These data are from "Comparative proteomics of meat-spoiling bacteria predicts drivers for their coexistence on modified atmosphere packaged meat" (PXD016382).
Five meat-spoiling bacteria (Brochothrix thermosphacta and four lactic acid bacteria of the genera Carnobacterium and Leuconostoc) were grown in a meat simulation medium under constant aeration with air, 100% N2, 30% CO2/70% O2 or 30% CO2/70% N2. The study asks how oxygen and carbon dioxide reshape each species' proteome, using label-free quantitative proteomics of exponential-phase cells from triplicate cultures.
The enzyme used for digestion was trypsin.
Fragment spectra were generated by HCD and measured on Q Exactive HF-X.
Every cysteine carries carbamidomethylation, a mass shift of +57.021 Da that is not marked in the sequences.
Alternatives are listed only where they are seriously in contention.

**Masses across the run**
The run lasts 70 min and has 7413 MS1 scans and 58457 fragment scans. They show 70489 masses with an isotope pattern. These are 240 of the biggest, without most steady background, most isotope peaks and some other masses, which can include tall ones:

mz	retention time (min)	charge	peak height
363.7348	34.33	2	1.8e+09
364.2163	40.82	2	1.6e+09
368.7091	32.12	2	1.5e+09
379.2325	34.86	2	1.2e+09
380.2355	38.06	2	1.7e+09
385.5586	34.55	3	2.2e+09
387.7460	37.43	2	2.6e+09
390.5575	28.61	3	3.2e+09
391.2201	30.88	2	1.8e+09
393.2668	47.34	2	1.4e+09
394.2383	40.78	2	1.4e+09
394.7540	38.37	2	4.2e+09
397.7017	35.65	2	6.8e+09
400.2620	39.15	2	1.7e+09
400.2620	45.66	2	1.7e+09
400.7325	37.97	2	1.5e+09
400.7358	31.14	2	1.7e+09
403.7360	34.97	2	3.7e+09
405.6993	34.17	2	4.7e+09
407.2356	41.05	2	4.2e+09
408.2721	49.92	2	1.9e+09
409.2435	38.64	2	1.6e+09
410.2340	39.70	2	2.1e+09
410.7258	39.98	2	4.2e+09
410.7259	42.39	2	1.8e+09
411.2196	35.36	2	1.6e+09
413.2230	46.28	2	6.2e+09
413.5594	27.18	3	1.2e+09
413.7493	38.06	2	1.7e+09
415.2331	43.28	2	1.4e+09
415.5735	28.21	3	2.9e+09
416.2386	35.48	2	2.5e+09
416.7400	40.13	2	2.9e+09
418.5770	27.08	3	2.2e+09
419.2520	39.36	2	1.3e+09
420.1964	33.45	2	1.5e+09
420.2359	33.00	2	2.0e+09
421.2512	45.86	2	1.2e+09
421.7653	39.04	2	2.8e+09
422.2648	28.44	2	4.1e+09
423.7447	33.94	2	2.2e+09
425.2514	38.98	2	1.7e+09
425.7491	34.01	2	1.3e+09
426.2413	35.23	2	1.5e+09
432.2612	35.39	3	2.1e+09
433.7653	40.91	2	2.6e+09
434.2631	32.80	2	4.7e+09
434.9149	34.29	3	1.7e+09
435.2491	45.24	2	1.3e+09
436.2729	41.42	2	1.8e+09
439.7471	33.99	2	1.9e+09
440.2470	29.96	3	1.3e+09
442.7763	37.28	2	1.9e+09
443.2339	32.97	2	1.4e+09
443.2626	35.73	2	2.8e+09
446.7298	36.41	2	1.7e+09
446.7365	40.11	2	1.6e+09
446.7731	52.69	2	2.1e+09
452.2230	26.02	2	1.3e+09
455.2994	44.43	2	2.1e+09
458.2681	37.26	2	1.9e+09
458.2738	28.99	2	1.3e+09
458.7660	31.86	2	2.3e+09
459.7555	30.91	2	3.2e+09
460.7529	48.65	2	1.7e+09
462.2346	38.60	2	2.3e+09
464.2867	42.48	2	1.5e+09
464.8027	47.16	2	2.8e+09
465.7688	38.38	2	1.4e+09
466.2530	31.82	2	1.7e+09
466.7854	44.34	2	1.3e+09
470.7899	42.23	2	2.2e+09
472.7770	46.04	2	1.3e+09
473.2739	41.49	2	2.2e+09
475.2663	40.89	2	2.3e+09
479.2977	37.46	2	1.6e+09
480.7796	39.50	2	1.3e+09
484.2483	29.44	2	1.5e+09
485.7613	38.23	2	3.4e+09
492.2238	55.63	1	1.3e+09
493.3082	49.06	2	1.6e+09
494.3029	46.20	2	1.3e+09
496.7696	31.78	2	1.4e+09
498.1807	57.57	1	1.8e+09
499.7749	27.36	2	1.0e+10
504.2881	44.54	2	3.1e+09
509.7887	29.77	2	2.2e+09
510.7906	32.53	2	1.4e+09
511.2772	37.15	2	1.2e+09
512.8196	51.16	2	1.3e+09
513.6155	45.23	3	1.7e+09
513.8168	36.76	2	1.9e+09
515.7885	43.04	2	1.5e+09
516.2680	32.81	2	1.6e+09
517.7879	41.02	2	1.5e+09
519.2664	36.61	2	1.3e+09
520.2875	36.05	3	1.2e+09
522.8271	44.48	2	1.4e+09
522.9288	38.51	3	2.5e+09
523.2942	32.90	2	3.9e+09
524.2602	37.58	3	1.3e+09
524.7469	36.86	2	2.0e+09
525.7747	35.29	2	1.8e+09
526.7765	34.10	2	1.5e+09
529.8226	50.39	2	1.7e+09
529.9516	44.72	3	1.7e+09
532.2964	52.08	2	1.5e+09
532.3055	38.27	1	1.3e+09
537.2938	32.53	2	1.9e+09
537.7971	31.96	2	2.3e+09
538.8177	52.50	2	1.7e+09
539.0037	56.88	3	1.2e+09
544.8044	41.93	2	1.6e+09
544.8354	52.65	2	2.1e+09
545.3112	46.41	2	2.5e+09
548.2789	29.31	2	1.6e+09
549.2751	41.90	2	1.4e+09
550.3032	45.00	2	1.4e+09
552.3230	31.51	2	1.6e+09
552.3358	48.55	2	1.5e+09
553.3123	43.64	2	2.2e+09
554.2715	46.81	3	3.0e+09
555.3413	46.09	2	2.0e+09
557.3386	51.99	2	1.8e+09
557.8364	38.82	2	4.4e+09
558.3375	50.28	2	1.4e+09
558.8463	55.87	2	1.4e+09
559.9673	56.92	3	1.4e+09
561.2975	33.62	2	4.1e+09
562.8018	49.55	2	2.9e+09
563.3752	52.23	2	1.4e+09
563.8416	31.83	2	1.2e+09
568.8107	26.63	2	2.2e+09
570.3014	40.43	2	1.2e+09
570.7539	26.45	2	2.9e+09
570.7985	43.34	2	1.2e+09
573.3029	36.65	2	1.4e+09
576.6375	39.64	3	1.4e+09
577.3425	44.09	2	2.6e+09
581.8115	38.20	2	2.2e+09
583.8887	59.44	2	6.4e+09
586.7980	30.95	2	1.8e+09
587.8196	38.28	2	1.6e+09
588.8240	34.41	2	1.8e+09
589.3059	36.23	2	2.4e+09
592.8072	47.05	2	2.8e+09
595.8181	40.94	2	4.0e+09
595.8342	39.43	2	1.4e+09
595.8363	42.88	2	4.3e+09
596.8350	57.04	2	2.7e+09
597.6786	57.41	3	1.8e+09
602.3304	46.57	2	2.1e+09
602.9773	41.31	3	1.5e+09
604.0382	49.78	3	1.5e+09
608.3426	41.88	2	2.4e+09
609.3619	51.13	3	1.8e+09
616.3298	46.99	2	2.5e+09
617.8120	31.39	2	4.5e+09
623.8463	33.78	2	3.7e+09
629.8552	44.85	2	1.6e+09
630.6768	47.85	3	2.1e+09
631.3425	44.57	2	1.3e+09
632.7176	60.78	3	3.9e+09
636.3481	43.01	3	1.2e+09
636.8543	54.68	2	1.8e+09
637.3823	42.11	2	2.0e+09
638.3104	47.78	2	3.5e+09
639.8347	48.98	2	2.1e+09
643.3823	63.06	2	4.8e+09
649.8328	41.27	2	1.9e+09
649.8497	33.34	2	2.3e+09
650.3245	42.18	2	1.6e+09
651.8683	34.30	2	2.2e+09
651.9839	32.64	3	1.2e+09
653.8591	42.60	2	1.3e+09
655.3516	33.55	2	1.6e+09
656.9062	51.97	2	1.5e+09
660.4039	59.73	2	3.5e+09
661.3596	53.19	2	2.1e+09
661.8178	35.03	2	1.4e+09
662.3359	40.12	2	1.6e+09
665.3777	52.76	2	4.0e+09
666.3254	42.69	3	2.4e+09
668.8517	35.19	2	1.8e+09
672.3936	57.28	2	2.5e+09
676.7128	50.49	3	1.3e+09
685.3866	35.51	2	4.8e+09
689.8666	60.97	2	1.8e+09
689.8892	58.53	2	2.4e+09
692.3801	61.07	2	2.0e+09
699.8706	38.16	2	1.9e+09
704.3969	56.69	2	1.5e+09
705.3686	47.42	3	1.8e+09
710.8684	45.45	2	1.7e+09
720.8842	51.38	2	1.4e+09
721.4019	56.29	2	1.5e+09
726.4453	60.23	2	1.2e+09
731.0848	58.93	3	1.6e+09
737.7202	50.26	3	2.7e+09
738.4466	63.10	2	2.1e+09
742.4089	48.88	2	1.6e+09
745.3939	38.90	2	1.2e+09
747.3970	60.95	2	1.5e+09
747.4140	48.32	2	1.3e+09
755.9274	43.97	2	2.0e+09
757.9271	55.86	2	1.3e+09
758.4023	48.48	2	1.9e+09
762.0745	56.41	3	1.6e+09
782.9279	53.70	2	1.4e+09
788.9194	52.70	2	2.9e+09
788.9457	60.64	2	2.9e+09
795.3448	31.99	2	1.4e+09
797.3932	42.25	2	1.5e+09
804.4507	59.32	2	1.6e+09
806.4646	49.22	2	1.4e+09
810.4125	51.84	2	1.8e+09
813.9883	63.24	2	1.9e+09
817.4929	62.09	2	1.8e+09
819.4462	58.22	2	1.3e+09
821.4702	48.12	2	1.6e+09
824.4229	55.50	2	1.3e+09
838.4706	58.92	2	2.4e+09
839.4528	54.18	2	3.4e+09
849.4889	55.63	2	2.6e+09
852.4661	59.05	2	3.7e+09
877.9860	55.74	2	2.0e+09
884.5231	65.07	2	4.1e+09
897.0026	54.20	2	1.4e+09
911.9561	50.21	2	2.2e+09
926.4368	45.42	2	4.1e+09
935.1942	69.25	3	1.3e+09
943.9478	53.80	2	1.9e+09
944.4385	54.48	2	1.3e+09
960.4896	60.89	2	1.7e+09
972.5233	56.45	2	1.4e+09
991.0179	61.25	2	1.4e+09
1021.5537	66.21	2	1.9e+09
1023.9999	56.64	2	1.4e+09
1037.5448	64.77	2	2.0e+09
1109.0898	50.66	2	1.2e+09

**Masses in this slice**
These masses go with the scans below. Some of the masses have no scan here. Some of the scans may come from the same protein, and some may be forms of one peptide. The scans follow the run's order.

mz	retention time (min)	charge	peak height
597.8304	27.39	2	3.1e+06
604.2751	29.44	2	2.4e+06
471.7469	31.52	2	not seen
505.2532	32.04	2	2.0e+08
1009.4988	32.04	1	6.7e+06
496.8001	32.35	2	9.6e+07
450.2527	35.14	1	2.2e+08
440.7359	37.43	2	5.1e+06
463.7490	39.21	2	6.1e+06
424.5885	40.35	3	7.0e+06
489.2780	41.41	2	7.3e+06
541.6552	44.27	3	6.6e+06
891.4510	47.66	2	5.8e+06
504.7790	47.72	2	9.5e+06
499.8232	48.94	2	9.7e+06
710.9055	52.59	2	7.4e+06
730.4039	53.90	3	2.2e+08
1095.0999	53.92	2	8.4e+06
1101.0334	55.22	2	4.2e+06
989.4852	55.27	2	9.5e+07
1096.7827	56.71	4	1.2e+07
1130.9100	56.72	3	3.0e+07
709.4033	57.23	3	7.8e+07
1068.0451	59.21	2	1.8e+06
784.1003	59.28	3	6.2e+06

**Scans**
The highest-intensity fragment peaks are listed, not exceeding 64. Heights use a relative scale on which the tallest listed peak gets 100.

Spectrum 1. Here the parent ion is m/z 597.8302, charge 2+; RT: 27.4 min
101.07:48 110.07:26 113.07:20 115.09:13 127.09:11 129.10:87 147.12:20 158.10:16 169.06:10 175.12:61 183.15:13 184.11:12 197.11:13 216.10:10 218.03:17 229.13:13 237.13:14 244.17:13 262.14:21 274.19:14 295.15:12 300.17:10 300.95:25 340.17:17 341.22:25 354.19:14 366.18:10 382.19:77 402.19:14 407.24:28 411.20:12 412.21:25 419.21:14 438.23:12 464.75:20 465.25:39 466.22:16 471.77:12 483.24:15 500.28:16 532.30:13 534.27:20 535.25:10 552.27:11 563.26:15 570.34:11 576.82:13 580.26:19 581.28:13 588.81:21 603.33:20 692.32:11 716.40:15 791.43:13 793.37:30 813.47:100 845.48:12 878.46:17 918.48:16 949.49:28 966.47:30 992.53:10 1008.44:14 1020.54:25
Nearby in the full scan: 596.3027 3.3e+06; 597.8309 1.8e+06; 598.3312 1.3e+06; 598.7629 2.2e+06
Matched peaks:
m/z 175.12: y1
m/z 532.30: y5
m/z 603.33: y6
m/z 813.47: y8
m/z 407.24: y8++
m/z 169.06: b2
m/z 382.19: b4
m/z 878.46: b9
m/z 949.49: b10
m/z 1020.54: b11
m/z 158.10: y1-NH3
m/z 229.13: y2-NH3
m/z 300.17: y3-NH3
m/z 101.07: imm. Q
Peptide candidates:
1. AN(-17.03)GRPLASQAAR	70%

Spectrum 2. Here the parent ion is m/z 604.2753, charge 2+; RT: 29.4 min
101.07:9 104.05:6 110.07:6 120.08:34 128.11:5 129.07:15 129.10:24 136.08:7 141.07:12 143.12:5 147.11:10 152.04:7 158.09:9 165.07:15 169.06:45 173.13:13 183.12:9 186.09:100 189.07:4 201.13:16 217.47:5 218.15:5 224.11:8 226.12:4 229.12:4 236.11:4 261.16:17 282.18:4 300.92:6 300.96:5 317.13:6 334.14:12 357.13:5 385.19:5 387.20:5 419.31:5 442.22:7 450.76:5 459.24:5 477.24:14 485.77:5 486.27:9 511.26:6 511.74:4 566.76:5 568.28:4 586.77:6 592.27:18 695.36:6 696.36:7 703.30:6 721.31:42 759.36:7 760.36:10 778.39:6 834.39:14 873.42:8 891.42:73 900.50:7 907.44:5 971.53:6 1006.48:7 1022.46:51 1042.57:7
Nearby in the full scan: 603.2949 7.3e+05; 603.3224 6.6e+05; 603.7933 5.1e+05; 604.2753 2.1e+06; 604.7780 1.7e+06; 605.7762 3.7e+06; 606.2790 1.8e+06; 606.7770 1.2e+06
Matched peaks:
m/z 147.11: y1
m/z 261.16: y2
m/z 477.24: y4
m/z 592.27: y5
m/z 721.31: y6
m/z 834.39: y7
m/z 891.42: y8
m/z 1022.46: y9
m/z 186.09: b2
m/z 317.13: b3
m/z 129.10: y1-H2O
m/z 703.30: y6-H2O
m/z 566.76: y10-H2O++
m/z 169.06: b2-NH3
m/z 357.13: b4-NH3
m/z 158.09: a2
m/z 189.07: MG internal
m/z 101.07: imm. Q
m/z 104.05: imm. M
Peptide candidates:
1. GQMGIEDSENK	99%

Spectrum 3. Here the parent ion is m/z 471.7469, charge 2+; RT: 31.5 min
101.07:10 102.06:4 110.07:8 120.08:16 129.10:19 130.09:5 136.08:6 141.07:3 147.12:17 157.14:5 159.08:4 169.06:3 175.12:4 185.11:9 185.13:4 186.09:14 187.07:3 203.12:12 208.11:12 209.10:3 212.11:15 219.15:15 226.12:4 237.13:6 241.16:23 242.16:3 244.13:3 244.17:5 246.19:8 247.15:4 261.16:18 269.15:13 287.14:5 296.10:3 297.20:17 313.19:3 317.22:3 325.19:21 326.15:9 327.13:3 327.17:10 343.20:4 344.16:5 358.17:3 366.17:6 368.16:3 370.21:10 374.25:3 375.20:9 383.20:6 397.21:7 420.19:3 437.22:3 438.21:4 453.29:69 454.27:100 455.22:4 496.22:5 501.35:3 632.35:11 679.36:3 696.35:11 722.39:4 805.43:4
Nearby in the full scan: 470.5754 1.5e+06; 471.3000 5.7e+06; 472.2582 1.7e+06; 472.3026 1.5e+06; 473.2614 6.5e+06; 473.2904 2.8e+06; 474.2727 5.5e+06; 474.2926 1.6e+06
Matched peaks:
m/z 175.12: y1
m/z 496.22: y4
m/z 696.35: y6
m/z 247.15: b2
m/z 219.15: a2
m/z 120.08: imm. F
Peptide candidates:
1. FVTVSSM(+15.99)R	90%

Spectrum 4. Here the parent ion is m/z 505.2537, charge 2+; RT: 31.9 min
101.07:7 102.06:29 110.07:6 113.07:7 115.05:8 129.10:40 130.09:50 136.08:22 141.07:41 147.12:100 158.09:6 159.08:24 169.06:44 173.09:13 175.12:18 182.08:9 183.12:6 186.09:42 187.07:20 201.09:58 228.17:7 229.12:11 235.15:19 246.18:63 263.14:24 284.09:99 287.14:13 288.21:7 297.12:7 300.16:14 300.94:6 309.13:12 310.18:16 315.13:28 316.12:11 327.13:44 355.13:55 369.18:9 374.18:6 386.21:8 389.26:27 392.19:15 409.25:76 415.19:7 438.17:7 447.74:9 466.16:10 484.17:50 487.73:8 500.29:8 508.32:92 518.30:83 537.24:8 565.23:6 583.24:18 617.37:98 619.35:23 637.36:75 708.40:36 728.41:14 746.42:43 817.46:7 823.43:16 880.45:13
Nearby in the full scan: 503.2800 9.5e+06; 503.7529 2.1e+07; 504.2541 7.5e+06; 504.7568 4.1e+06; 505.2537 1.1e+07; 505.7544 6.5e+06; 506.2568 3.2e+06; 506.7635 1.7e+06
Matched peaks:
m/z 147.12: y1
m/z 246.18: y2
m/z 409.25: y3
m/z 508.32: y4
m/z 637.36: y5
m/z 708.40: y6
m/z 823.43: y7
m/z 880.45: y8
m/z 187.07: b2
m/z 129.10: y1-H2O
m/z 130.09: y1-NH3
m/z 228.17: y2-H2O
m/z 619.35: y5-H2O
m/z 310.18: y5-H2O++
m/z 169.06: b2-H2O
m/z 284.09: b3-H2O
m/z 355.13: b4-H2O
m/z 484.17: b5-H2O
m/z 583.24: b6-H2O
m/z 102.06: a1
m/z 159.08: a2
m/z 173.09: AE-CO internal
m/z 201.09: AE internal
m/z 229.12: EV internal
m/z 235.15: VY-CO internal
m/z 263.14: VY internal
m/z 300.16: AEV internal
m/z 316.12: DAE internal
m/z 392.19: EVY internal
m/z 415.19: DAEV internal
m/z 136.08: imm. Y
Peptide candidates:
1. EGDAEVYVK	99%

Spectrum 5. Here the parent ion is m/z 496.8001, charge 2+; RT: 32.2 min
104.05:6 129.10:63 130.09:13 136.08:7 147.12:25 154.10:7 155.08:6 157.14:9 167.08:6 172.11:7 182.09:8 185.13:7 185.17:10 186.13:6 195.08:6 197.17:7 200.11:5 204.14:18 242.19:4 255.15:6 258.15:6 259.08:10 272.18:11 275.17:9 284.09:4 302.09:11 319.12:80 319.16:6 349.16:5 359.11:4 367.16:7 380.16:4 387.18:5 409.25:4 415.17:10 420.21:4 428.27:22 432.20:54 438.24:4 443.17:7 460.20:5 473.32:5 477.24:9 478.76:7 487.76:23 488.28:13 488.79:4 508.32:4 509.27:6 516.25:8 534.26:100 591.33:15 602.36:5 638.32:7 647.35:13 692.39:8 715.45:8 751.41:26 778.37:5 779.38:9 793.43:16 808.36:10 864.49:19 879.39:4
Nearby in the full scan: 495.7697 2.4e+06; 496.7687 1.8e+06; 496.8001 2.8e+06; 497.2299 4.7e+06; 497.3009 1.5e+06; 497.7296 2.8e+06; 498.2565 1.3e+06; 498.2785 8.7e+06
Matched peaks:
m/z 147.12: y1
m/z 275.17: y3
m/z 438.24: y4
m/z 509.27: y5
m/z 638.32: y6
m/z 751.41: y7
m/z 864.49: y8
m/z 242.19: b2
m/z 129.10: y1-H2O
m/z 130.09: y1-NH3
m/z 258.15: y3-NH3
m/z 136.08: imm. Y
Peptide candidates:
1. KLLEAYGAK	98%

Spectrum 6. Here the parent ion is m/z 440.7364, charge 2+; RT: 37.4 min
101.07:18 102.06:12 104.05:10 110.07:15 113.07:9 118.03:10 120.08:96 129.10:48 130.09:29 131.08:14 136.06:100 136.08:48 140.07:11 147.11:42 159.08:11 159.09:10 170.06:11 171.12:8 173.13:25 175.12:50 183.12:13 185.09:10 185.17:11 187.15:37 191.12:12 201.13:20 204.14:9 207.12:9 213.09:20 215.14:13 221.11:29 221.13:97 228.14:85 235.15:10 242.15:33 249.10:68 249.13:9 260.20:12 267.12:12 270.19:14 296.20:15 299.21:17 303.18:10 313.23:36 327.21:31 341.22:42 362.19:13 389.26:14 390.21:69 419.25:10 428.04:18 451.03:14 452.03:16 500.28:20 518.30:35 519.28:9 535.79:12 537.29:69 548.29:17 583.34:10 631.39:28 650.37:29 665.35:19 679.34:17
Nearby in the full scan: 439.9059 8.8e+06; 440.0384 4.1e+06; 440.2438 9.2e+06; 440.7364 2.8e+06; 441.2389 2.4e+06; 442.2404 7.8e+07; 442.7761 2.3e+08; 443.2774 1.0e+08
Matched peaks:
m/z 175.12: y1
m/z 303.18: y2
m/z 390.21: y3
m/z 537.29: y4
m/z 650.37: y5
m/z 213.09: b2-H2O
m/z 102.06: a1
m/z 101.07: imm. Q
m/z 120.08: imm. F
Peptide candidates:
1. ETLFSQR	99%

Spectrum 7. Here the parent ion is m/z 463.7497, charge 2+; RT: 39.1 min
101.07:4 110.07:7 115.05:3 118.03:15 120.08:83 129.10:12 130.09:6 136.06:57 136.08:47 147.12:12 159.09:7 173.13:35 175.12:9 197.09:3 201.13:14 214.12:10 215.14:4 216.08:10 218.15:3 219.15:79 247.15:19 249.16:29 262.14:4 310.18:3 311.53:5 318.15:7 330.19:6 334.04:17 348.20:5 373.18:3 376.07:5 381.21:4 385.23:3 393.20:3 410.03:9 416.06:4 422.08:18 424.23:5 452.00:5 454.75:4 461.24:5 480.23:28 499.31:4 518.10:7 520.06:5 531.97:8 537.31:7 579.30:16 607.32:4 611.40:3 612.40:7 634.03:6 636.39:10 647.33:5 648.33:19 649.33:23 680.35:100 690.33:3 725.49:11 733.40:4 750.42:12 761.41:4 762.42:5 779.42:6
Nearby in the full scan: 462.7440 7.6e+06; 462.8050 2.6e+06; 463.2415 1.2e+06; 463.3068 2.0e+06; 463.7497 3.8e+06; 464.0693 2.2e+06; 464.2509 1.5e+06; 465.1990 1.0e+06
Against scan 3, the neutral mass is about 15.99 Da lighter. The peaks in common include scan 3's b2 and y1. Shifted by that mass: scan 3's y4 to 480.23, y6 to 680.35.
Matched peaks:
m/z 175.12: y1
m/z 393.20: y3
m/z 480.23: y4
m/z 579.30: y5
m/z 680.35: y6
m/z 779.42: y7
m/z 247.15: b2
m/z 348.20: b3
m/z 761.41: y7-H2O
m/z 381.21: y7-H2O++
m/z 330.19: b3-H2O
m/z 219.15: a2
m/z 454.75: precursor-H2O++
m/z 173.13: VT-CO internal
m/z 201.13: VT internal
m/z 120.08: imm. F
Peptide candidates:
1. FVTVSSMR	99%

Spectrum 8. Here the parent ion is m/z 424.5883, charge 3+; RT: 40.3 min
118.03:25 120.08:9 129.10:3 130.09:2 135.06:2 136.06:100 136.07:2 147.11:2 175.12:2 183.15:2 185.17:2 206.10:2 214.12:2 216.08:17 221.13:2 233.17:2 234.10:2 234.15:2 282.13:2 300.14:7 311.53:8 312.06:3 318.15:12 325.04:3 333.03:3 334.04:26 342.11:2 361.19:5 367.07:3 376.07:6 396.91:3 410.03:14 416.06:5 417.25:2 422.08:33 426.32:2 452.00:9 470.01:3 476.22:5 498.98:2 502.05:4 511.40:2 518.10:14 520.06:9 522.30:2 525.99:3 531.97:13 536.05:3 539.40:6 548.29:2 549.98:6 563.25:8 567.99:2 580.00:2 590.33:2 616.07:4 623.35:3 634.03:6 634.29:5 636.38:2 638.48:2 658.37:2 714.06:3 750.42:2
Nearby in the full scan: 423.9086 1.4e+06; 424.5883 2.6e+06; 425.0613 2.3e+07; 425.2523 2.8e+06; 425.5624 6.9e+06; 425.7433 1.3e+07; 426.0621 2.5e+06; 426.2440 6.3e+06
Matched peaks:
m/z 175.12: y1
m/z 361.19: y3
m/z 476.22: y4
m/z 563.25: y5
m/z 282.13: y5++
m/z 634.29: y6
m/z 426.32: b4
m/z 539.40: b5
m/z 511.40: a5
m/z 636.38: precursor++
Peptide candidates:
1. KILAIVASN(+0.98)GER	90%

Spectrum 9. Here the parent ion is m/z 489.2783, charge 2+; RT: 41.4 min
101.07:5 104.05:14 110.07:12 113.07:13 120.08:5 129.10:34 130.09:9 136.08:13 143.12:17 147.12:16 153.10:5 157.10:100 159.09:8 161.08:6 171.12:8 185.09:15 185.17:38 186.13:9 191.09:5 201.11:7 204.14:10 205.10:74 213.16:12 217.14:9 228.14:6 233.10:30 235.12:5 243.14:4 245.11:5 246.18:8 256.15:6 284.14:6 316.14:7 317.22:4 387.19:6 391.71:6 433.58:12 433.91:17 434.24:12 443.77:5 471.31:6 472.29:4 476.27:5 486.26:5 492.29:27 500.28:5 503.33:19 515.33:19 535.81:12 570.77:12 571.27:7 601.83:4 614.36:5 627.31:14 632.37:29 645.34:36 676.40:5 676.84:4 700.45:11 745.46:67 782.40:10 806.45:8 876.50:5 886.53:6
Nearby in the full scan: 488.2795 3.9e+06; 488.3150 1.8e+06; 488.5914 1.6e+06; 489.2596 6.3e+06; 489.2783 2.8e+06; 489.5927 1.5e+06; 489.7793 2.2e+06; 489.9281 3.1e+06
Matched peaks:
m/z 147.12: y1
m/z 246.18: y2
m/z 503.33: y5
m/z 632.37: y6
m/z 745.46: y7
m/z 876.50: y8
m/z 233.10: b2
m/z 129.10: y1-H2O
m/z 130.09: y1-NH3
m/z 614.36: y6-H2O
m/z 205.10: a2
m/z 387.19: IESG internal
m/z 104.05: imm. M
Peptide candidates:
1. TMIESGLVK	99%

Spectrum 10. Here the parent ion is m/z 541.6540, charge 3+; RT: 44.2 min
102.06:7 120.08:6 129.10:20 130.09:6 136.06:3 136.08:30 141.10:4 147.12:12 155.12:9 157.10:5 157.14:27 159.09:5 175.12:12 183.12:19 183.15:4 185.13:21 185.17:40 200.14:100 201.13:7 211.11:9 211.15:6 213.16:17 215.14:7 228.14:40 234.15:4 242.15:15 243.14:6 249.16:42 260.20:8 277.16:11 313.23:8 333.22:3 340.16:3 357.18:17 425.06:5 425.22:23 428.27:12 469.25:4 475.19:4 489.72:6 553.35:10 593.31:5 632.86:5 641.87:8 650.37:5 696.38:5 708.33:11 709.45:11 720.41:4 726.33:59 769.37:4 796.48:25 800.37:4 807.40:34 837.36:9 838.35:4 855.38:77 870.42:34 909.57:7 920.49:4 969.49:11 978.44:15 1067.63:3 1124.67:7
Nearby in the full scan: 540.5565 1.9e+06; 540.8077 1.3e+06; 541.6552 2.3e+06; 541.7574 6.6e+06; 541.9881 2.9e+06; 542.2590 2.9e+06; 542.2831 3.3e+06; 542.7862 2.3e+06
Matched peaks:
m/z 147.12: y1
m/z 260.20: y2
m/z 553.35: y5
m/z 709.45: y7
m/z 796.48: y8
m/z 909.57: y9
m/z 1067.63: y11
m/z 1124.67: y12
m/z 641.87: y14++
m/z 185.13: b2
m/z 242.15: b3
m/z 129.10: y1-H2O
m/z 130.09: y1-NH3
m/z 632.86: y14-H2O++
m/z 696.38: b9-H2O
m/z 157.14: a2
Peptide candidates:
1. IAGVGTGGTISGVGHVLK	99%

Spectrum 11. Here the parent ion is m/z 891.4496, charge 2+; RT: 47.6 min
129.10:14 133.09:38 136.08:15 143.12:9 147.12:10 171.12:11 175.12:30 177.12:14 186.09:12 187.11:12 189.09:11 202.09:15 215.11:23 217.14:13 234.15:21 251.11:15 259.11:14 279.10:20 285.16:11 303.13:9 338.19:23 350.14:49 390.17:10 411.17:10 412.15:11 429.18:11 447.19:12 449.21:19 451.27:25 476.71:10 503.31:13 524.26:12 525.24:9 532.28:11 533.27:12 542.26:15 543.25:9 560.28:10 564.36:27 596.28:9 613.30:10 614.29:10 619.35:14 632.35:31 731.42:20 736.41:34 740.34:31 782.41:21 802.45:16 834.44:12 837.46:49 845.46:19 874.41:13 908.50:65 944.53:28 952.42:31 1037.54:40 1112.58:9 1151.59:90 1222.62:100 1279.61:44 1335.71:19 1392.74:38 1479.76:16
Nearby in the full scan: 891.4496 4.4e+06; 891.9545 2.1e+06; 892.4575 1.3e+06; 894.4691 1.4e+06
Matched peaks:
m/z 175.12: y1
m/z 338.19: y2
m/z 451.27: y3
m/z 564.36: y4
m/z 736.41: y6
m/z 837.46: y7
m/z 908.50: y8
m/z 1037.54: y9
m/z 1151.59: y10
m/z 1222.62: y11
m/z 1335.71: y12
m/z 1392.74: y13
m/z 1479.76: y14
m/z 189.09: b2
m/z 303.13: b3
m/z 390.17: b4
m/z 447.19: b5
m/z 560.28: b6
m/z 429.18: b5-H2O
m/z 542.26: b6-H2O
m/z 543.25: b6-NH3
m/z 613.30: b7-H2O
m/z 614.29: b7-NH3
m/z 143.12: GL-CO internal
m/z 171.12: GL internal
m/z 186.09: AN internal
m/z 202.09: NS internal
m/z 259.11: NSG internal
m/z 136.08: imm. Y
Peptide candidates:
1. STNSGLANEATGDILYR	99%

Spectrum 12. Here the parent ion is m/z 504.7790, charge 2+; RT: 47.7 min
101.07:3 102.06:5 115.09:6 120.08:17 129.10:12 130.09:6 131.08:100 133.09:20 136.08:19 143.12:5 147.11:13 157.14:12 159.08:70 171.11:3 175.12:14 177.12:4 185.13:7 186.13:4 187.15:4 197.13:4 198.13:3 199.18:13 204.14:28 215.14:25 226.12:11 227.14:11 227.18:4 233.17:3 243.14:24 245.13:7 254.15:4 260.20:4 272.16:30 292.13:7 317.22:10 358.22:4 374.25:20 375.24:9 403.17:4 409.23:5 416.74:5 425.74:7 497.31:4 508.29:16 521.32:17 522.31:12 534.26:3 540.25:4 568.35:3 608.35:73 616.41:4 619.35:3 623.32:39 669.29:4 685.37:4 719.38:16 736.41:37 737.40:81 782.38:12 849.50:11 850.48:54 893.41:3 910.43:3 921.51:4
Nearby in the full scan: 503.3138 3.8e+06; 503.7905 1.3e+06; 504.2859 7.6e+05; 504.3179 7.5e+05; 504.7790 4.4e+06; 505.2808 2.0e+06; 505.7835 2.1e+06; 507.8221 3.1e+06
Matched peaks:
m/z 147.11: y1
m/z 204.14: y2
m/z 317.22: y3
m/z 374.25: y4
m/z 521.32: y5
m/z 608.35: y6
m/z 737.40: y7
m/z 850.48: y8
m/z 425.74: y8++
m/z 921.51: y9
m/z 159.08: b2
m/z 272.16: b3
m/z 129.10: y1-H2O
m/z 130.09: y1-NH3
m/z 186.13: y2-H2O
m/z 719.38: y7-H2O
m/z 416.74: y8-H2O++
m/z 254.15: b3-H2O
m/z 131.08: a2
m/z 143.12: GL-CO internal
m/z 157.14: AL-CO internal
m/z 171.11: GL internal
m/z 185.13: AL internal
m/z 215.14: LE-CO internal
m/z 243.14: LE internal
m/z 292.13: SFG internal
m/z 102.06: imm. E
m/z 120.08: imm. F
Peptide candidates:
1. SALESFGLGK	99%
Probable second peptide in the scan: SAIIDVYAR (2+), giving y1 175.12, y3 409.23, y4 508.29, y5 623.32, y6 736.41, y7 849.50

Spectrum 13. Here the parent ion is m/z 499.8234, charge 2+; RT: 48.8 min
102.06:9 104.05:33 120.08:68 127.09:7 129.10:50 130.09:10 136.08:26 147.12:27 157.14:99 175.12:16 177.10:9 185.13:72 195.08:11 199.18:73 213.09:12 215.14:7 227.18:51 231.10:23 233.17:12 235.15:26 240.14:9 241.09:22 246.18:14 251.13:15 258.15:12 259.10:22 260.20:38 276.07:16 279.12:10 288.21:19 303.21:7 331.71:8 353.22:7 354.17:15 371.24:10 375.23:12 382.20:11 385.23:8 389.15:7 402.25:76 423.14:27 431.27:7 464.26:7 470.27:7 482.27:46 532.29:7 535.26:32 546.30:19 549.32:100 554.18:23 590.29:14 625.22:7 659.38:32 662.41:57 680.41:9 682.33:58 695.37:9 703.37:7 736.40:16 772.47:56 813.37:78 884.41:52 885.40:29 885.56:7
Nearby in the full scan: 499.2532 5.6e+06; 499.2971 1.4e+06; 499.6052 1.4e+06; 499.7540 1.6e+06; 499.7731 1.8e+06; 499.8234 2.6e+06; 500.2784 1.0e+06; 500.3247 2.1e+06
Matched peaks:
m/z 147.12: y1
m/z 303.21: y3
m/z 431.27: y4
m/z 546.30: y5
m/z 659.38: y6
m/z 772.47: y7
m/z 227.18: b2
m/z 129.10: y1-H2O
m/z 130.09: y1-NH3
m/z 199.18: a2
Peptide candidates:
1. ILIIDQVGK	99%
Probable second peptide in the scan: LAMFCDIK (2+), giving b2 185.13, y2 260.20, y3 375.23, y4 535.26, y5 682.33, y6 813.37, y7 884.41

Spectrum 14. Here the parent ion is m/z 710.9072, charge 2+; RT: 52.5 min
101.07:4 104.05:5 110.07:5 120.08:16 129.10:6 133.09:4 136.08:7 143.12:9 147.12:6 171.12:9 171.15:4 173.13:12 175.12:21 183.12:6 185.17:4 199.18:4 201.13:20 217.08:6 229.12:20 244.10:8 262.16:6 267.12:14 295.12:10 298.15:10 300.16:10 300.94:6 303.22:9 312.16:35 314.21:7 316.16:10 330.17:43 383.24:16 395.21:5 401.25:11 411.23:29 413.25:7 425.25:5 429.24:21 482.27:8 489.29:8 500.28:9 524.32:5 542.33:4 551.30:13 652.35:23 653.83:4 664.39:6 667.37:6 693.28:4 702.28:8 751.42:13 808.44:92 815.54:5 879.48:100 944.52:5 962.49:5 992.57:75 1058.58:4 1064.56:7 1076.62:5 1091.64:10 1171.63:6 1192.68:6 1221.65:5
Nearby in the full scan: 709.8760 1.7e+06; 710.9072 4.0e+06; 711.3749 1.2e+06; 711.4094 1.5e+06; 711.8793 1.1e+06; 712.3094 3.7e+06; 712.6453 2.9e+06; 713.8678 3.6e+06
Matched peaks:
m/z 175.12: y1
m/z 262.16: y2
m/z 489.29: y4
m/z 652.35: y5
m/z 751.42: y6
m/z 808.44: y7
m/z 879.48: y8
m/z 992.57: y9
m/z 1091.64: y10
m/z 1192.68: y11
m/z 229.12: b2
m/z 330.17: b3
m/z 429.24: b4
m/z 542.33: b5
m/z 312.16: b3-H2O
m/z 411.23: b4-H2O
m/z 524.32: b5-H2O
m/z 201.13: a2
m/z 217.08: DT internal
m/z 298.15: DTV-H2O internal
m/z 314.21: TVI internal
m/z 316.16: DTV internal
m/z 136.08: imm. Y
Peptide candidates:
1. LDTVIAGVYNISR	99%

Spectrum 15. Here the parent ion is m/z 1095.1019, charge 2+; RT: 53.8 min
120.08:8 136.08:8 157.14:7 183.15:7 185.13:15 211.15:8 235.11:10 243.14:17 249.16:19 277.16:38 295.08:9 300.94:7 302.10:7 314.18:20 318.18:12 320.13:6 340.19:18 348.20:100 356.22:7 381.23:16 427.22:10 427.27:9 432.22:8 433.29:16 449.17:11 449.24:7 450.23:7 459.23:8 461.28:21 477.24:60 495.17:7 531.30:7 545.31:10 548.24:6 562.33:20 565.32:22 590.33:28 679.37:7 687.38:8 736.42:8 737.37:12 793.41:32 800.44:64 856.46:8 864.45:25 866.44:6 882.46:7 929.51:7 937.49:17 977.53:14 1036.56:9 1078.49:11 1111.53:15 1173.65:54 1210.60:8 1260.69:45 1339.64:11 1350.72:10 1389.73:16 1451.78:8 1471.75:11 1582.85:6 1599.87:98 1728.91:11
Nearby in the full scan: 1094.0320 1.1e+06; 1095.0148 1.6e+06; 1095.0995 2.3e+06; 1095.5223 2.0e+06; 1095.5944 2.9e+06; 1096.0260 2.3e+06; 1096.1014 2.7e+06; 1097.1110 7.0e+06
Matched peaks:
m/z 381.23: y3
m/z 565.32: y5
m/z 793.41: y8
m/z 864.45: y9
m/z 977.53: y10
m/z 1173.65: y12
m/z 1260.69: y13
m/z 1389.73: y14
m/z 1599.87: y16
m/z 800.44: y16++
m/z 1728.91: y17
m/z 277.16: b2
m/z 348.20: b3
m/z 461.28: b4
m/z 590.33: b5
m/z 687.38: b6
m/z 929.51: b8
m/z 1582.85: y16-NH3
m/z 249.16: a2
m/z 433.29: a4
m/z 562.33: a5
m/z 157.14: AL-CO internal
m/z 183.15: PL-CO internal
m/z 185.13: AL internal
m/z 211.15: PL internal
m/z 235.11: YA internal
m/z 243.14: LE internal
m/z 314.18: ALE internal
m/z 340.19: LEP internal
m/z 477.24: YALE internal
m/z 136.08: imm. Y
Peptide candidates:
1. IYALEPLESPVLAGGNPSPHK	99%

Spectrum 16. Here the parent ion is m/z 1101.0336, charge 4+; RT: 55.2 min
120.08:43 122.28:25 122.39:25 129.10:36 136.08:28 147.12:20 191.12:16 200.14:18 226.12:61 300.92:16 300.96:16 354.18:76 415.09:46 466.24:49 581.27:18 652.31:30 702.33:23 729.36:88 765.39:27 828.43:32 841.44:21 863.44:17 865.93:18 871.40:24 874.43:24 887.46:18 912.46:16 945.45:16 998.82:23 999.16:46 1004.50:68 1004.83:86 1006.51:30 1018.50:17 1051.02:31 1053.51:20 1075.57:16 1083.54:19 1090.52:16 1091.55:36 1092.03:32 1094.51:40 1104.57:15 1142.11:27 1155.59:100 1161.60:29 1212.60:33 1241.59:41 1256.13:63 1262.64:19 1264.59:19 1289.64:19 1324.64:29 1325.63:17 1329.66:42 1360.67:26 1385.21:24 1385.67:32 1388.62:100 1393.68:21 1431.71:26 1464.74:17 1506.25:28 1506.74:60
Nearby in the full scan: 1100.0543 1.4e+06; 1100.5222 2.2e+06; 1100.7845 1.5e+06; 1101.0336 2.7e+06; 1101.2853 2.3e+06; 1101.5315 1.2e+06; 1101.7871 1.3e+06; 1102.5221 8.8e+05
Matched peaks:
m/z 147.12: y1
m/z 466.24: y4
m/z 581.27: y5
m/z 652.31: y6
m/z 765.39: y7
m/z 1104.57: y10
m/z 1161.60: y11
m/z 1262.64: y12
m/z 1464.74: y14
m/z 865.93: y16++
m/z 1006.51: y19++
m/z 1155.59: y22++
m/z 1212.60: y23++
m/z 1256.13: y24++
m/z 1329.66: y25++
m/z 1393.68: y26++
m/z 1506.25: y28++
m/z 1004.50: y28+++
m/z 1053.51: y29+++
m/z 200.14: b2
m/z 874.43: b8
m/z 1094.51: b10
m/z 1241.59: b11
m/z 1388.62: b12
m/z 871.40: b15++
m/z 129.10: y1-H2O
m/z 226.12: PQ internal
m/z 354.18: PQQ internal
m/z 702.33: PQQFSN internal
m/z 120.08: imm. F
m/z 136.08: imm. Y
m/z 1506.74: y28++ 13C
Peptide candidates:
1. AKELSETDGYFM(+15.99)PQQFSNPSNPAIHETTTGPEILADFGDK as its M+2 isotope	98%

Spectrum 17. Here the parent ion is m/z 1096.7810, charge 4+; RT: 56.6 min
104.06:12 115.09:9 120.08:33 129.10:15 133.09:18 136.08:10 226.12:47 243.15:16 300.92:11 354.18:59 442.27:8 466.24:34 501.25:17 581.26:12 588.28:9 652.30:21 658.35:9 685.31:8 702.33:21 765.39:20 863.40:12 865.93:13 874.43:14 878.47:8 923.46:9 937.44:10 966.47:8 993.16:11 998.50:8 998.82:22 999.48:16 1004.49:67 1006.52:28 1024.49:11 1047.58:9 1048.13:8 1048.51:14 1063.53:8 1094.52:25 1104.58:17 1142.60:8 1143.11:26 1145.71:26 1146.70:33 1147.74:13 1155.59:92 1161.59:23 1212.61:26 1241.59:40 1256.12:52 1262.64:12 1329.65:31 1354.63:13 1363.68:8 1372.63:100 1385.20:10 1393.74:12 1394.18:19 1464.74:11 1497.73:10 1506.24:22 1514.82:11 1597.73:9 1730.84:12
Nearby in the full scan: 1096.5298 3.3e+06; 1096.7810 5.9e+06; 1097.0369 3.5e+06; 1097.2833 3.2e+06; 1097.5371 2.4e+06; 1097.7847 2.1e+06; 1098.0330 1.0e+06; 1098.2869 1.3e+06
Matched peaks:
m/z 466.24: y4
m/z 581.26: y5
m/z 652.30: y6
m/z 765.39: y7
m/z 878.47: y8
m/z 1104.58: y10
m/z 1161.59: y11
m/z 1262.64: y12
m/z 1363.68: y13
m/z 1464.74: y14
m/z 1730.84: y16
m/z 865.93: y16++
m/z 1006.52: y19++
m/z 1063.53: y20++
m/z 1155.59: y22++
m/z 1212.61: y23++
m/z 1256.12: y24++
m/z 1329.65: y25++
m/z 1506.24: y28++
m/z 1004.49: y28+++
m/z 442.27: b4
m/z 658.35: b6
m/z 874.43: b8
m/z 1094.52: b10
m/z 1241.59: b11
m/z 1372.63: b12
m/z 1597.73: b14
m/z 863.40: b15++
m/z 129.10: y1-H2O
m/z 1497.73: y28-NH3++
m/z 1354.63: b12-H2O
m/z 226.12: PQ internal
m/z 354.18: PQQ internal
m/z 501.25: PQQF internal
m/z 588.28: PQQFS internal
m/z 702.33: PQQFSN internal
m/z 104.06: imm. M
m/z 120.08: imm. F
m/z 136.08: imm. Y
Peptide candidates:
1. AKELSETDGYFMPQQFSNPSNPAIHETTTGPEILADFGDK as its M+1 isotope	95%

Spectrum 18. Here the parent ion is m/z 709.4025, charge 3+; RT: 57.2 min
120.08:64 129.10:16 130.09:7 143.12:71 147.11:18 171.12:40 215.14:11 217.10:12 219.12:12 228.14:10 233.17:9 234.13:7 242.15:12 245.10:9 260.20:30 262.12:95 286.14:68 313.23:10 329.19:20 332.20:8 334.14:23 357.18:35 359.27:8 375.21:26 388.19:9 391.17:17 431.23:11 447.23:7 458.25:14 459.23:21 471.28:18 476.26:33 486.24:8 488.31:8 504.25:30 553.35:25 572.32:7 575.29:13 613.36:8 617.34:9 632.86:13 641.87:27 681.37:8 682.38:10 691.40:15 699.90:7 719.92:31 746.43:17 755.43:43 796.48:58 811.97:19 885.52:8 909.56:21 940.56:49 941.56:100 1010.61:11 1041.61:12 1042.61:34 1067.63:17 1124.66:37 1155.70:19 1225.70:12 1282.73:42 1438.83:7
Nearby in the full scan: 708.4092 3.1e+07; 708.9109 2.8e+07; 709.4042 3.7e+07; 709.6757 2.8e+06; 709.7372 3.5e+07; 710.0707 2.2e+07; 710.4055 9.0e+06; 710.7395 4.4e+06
Against scan 10, this peptide measures about 503.25 Da heavier. Recurring here: that scan's y1, y2, y5, y8, y9, y11, y12 and y14++.
Matched peaks:
m/z 147.11: y1
m/z 260.20: y2
m/z 359.27: y3
m/z 553.35: y5
m/z 796.48: y8
m/z 909.56: y9
m/z 1010.61: y10
m/z 1067.63: y11
m/z 1124.66: y12
m/z 1225.70: y13
m/z 613.36: y13++
m/z 1282.73: y14
m/z 641.87: y14++
m/z 691.40: y15++
m/z 719.92: y16++
m/z 755.43: y17++
m/z 811.97: y18++
m/z 885.52: y19++
m/z 171.12: b2
m/z 286.14: b3
m/z 357.18: b4
m/z 504.25: b5
m/z 617.34: b6
m/z 129.10: y1-H2O
m/z 130.09: y1-NH3
m/z 632.86: y14-H2O++
m/z 746.43: y17-H2O++
m/z 486.24: b5-H2O
m/z 143.12: a2
m/z 329.19: a4
m/z 476.26: a5
m/z 215.14: TI internal
m/z 219.12: AF internal
m/z 228.14: AGV internal
m/z 242.15: IAG internal
m/z 332.20: AFI internal
m/z 334.14: DAF internal
m/z 447.23: LDAF internal
m/z 120.08: imm. F
Peptide candidates:
1. GLDAFIAGVGTGGTISGVGHVLK	99%

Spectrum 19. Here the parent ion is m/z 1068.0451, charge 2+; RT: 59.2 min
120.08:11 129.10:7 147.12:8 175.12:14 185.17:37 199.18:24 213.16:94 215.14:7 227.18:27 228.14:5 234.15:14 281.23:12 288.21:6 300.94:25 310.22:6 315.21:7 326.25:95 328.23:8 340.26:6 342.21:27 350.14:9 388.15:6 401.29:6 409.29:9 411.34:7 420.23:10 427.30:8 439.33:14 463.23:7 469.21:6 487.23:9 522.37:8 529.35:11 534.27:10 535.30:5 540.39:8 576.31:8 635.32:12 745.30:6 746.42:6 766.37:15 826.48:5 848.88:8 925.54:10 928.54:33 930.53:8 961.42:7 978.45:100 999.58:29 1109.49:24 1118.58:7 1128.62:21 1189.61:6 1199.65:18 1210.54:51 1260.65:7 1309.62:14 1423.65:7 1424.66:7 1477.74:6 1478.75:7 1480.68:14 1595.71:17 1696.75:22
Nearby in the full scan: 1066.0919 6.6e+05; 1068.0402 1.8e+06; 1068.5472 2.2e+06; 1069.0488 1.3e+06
Matched peaks:
m/z 147.12: y1
m/z 234.15: y2
m/z 420.23: y3
m/z 534.27: y4
m/z 635.32: y5
m/z 766.37: y6
m/z 978.45: y8
m/z 1109.49: y9
m/z 1210.54: y10
m/z 1309.62: y11
m/z 1423.65: y12
m/z 1480.68: y13
m/z 1595.71: y14
m/z 1696.75: y15
m/z 848.88: y15++
m/z 213.16: b2
m/z 326.25: b3
m/z 439.33: b4
m/z 540.39: b5
m/z 826.48: b8
m/z 925.54: b9
m/z 129.10: y1-H2O
m/z 961.42: y8-NH3
m/z 522.37: b5-H2O
m/z 185.17: a2
m/z 411.34: a4
m/z 199.18: IL-CO internal
m/z 215.14: LT internal
m/z 227.18: IL internal
m/z 310.22: LLT-H2O internal
m/z 328.23: LLT internal
m/z 340.26: ILL internal
m/z 388.15: TN(+0.98)GN internal
m/z 1424.66: y12 13C
Peptide candidates:
1. VILLTN(+0.98)GNVTMPDMTNWSK	99%

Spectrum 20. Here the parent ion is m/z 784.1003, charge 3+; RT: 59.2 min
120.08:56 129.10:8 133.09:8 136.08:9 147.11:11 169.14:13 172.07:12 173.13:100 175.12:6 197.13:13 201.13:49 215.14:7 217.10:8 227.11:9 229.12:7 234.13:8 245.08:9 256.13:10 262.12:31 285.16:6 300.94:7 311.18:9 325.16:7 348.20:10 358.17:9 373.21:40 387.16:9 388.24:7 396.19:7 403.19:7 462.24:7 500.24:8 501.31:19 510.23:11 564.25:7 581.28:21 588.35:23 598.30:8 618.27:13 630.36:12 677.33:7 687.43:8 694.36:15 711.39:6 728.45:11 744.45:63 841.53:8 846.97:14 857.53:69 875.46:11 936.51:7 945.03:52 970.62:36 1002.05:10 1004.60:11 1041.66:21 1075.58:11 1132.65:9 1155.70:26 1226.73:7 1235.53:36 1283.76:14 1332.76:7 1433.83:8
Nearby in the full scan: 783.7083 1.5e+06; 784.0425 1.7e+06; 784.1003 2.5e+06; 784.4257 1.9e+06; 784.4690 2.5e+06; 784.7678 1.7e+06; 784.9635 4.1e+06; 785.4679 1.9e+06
Matched peaks:
m/z 147.11: y1
m/z 373.21: y3
m/z 501.31: y4
m/z 728.45: y6
m/z 841.53: y7
m/z 1004.60: y8
m/z 1132.65: y9
m/z 1332.76: y11
m/z 1433.83: y12
m/z 846.97: y14++
m/z 945.03: y16++
m/z 1002.05: y17++
m/z 1075.58: y18++
m/z 201.13: b2
m/z 348.20: b3
m/z 462.24: b4
m/z 129.10: y1-H2O
m/z 936.51: y16-NH3++
m/z 173.13: a2
m/z 311.18: NPV internal
m/z 120.08: imm. F
m/z 136.08: imm. Y
Peptide candidates:
1. SIFNPVMQTSLQYLNIKPEK	99%
Probable second peptide in the scan: GNLGANAILGVSIAAAR (2+), giving b2 172.07, y1 175.12, b3 285.16, y4 388.24, y6 588.35, b7 598.30, y7 687.43, y8 744.45, y9 857.53, y10 970.62, y11 1041.66, y12 1155.70, y13 1226.73, y14 1283.76

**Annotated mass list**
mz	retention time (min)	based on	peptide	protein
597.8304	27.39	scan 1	AN(-17.03)GRPLASQAAR (uncertain)	Penicillin-binding protein (A0A1D2KPS3), if the peptide is right
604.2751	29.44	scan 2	GQMGIEDSENK	Penicillin-binding protein (A0A1D2KPS3)
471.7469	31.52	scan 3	FVTVSSM(+15.99)R	RNA-binding protein (A0A1D2L7J5)
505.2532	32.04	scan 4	EGDAEVYVK	cysK
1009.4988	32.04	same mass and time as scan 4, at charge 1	EGDAEVYVK	cysK
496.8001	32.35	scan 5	KLLEAYGAK	cysK
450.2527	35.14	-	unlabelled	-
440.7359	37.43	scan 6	ETLFSQR	Penicillin-binding protein (A0A1D2KPS3)
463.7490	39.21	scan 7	FVTVSSMR	RNA-binding protein (A0A1D2L7J5)
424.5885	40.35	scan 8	KILAIVASN(+0.98)GER	cysK
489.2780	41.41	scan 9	TMIESGLVK	RNA-binding protein (A0A1D2L7J5)
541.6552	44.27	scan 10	IAGVGTGGTISGVGHVLK	cysK
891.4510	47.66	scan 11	STNSGLANEATGDILYR	Penicillin-binding protein (A0A1D2KPS3)
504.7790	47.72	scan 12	SALESFGLGK	Penicillin-binding protein (A0A1D2KPS3)
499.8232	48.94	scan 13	ILIIDQVGK	RNA-binding protein (A0A1D2L7J5)
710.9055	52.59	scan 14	LDTVIAGVYNISR	RNA-binding protein (A0A1D2L7J5)
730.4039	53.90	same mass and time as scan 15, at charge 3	IYALEPLESPVLAGGNPSPHK	cysK
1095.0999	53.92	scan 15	IYALEPLESPVLAGGNPSPHK	cysK
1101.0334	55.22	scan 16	AKELSETDGYFM(+15.99)PQQFSNPSNPAIHETTTGPEILADFGDK as its M+2 isotope	cysK
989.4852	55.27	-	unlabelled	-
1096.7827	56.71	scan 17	AKELSETDGYFMPQQFSNPSNPAIHETTTGPEILADFGDK as its M+1 isotope	cysK
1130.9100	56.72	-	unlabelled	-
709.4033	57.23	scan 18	GLDAFIAGVGTGGTISGVGHVLK	cysK
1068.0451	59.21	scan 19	VILLTN(+0.98)GNVTMPDMTNWSK	Penicillin-binding protein (A0A1D2KPS3)
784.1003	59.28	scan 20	SIFNPVMQTSLQYLNIKPEK	Penicillin-binding protein (A0A1D2KPS3)

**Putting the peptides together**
- Scans 2, 6, 11, 12, 19 and 20: 6 peptides of Penicillin-binding protein (BTBSAS_30099, A0A1D2KPS3). These scans cover residues 56-62, 194-204, 388-414, 572-591 and 648-666 of its 749 residues. Scan 1 may belong here too.
- Scans 3, 7, 9, 13 and 14: 4 peptides of RNA-binding protein (CNY62_02150, A0A1D2L7J5). These scans cover residues 176-196, 201-209 and 236-244 of its 257 residues.
- Scans 4, 5, 8, 10, 15, 16, 17 and 18: 7 peptides of Cysteine synthase (cysK, A0A1D2L0I8). These scans cover residues 25-33, 104-112, 129-191, 199-219 and 286-297 of its 310 residues.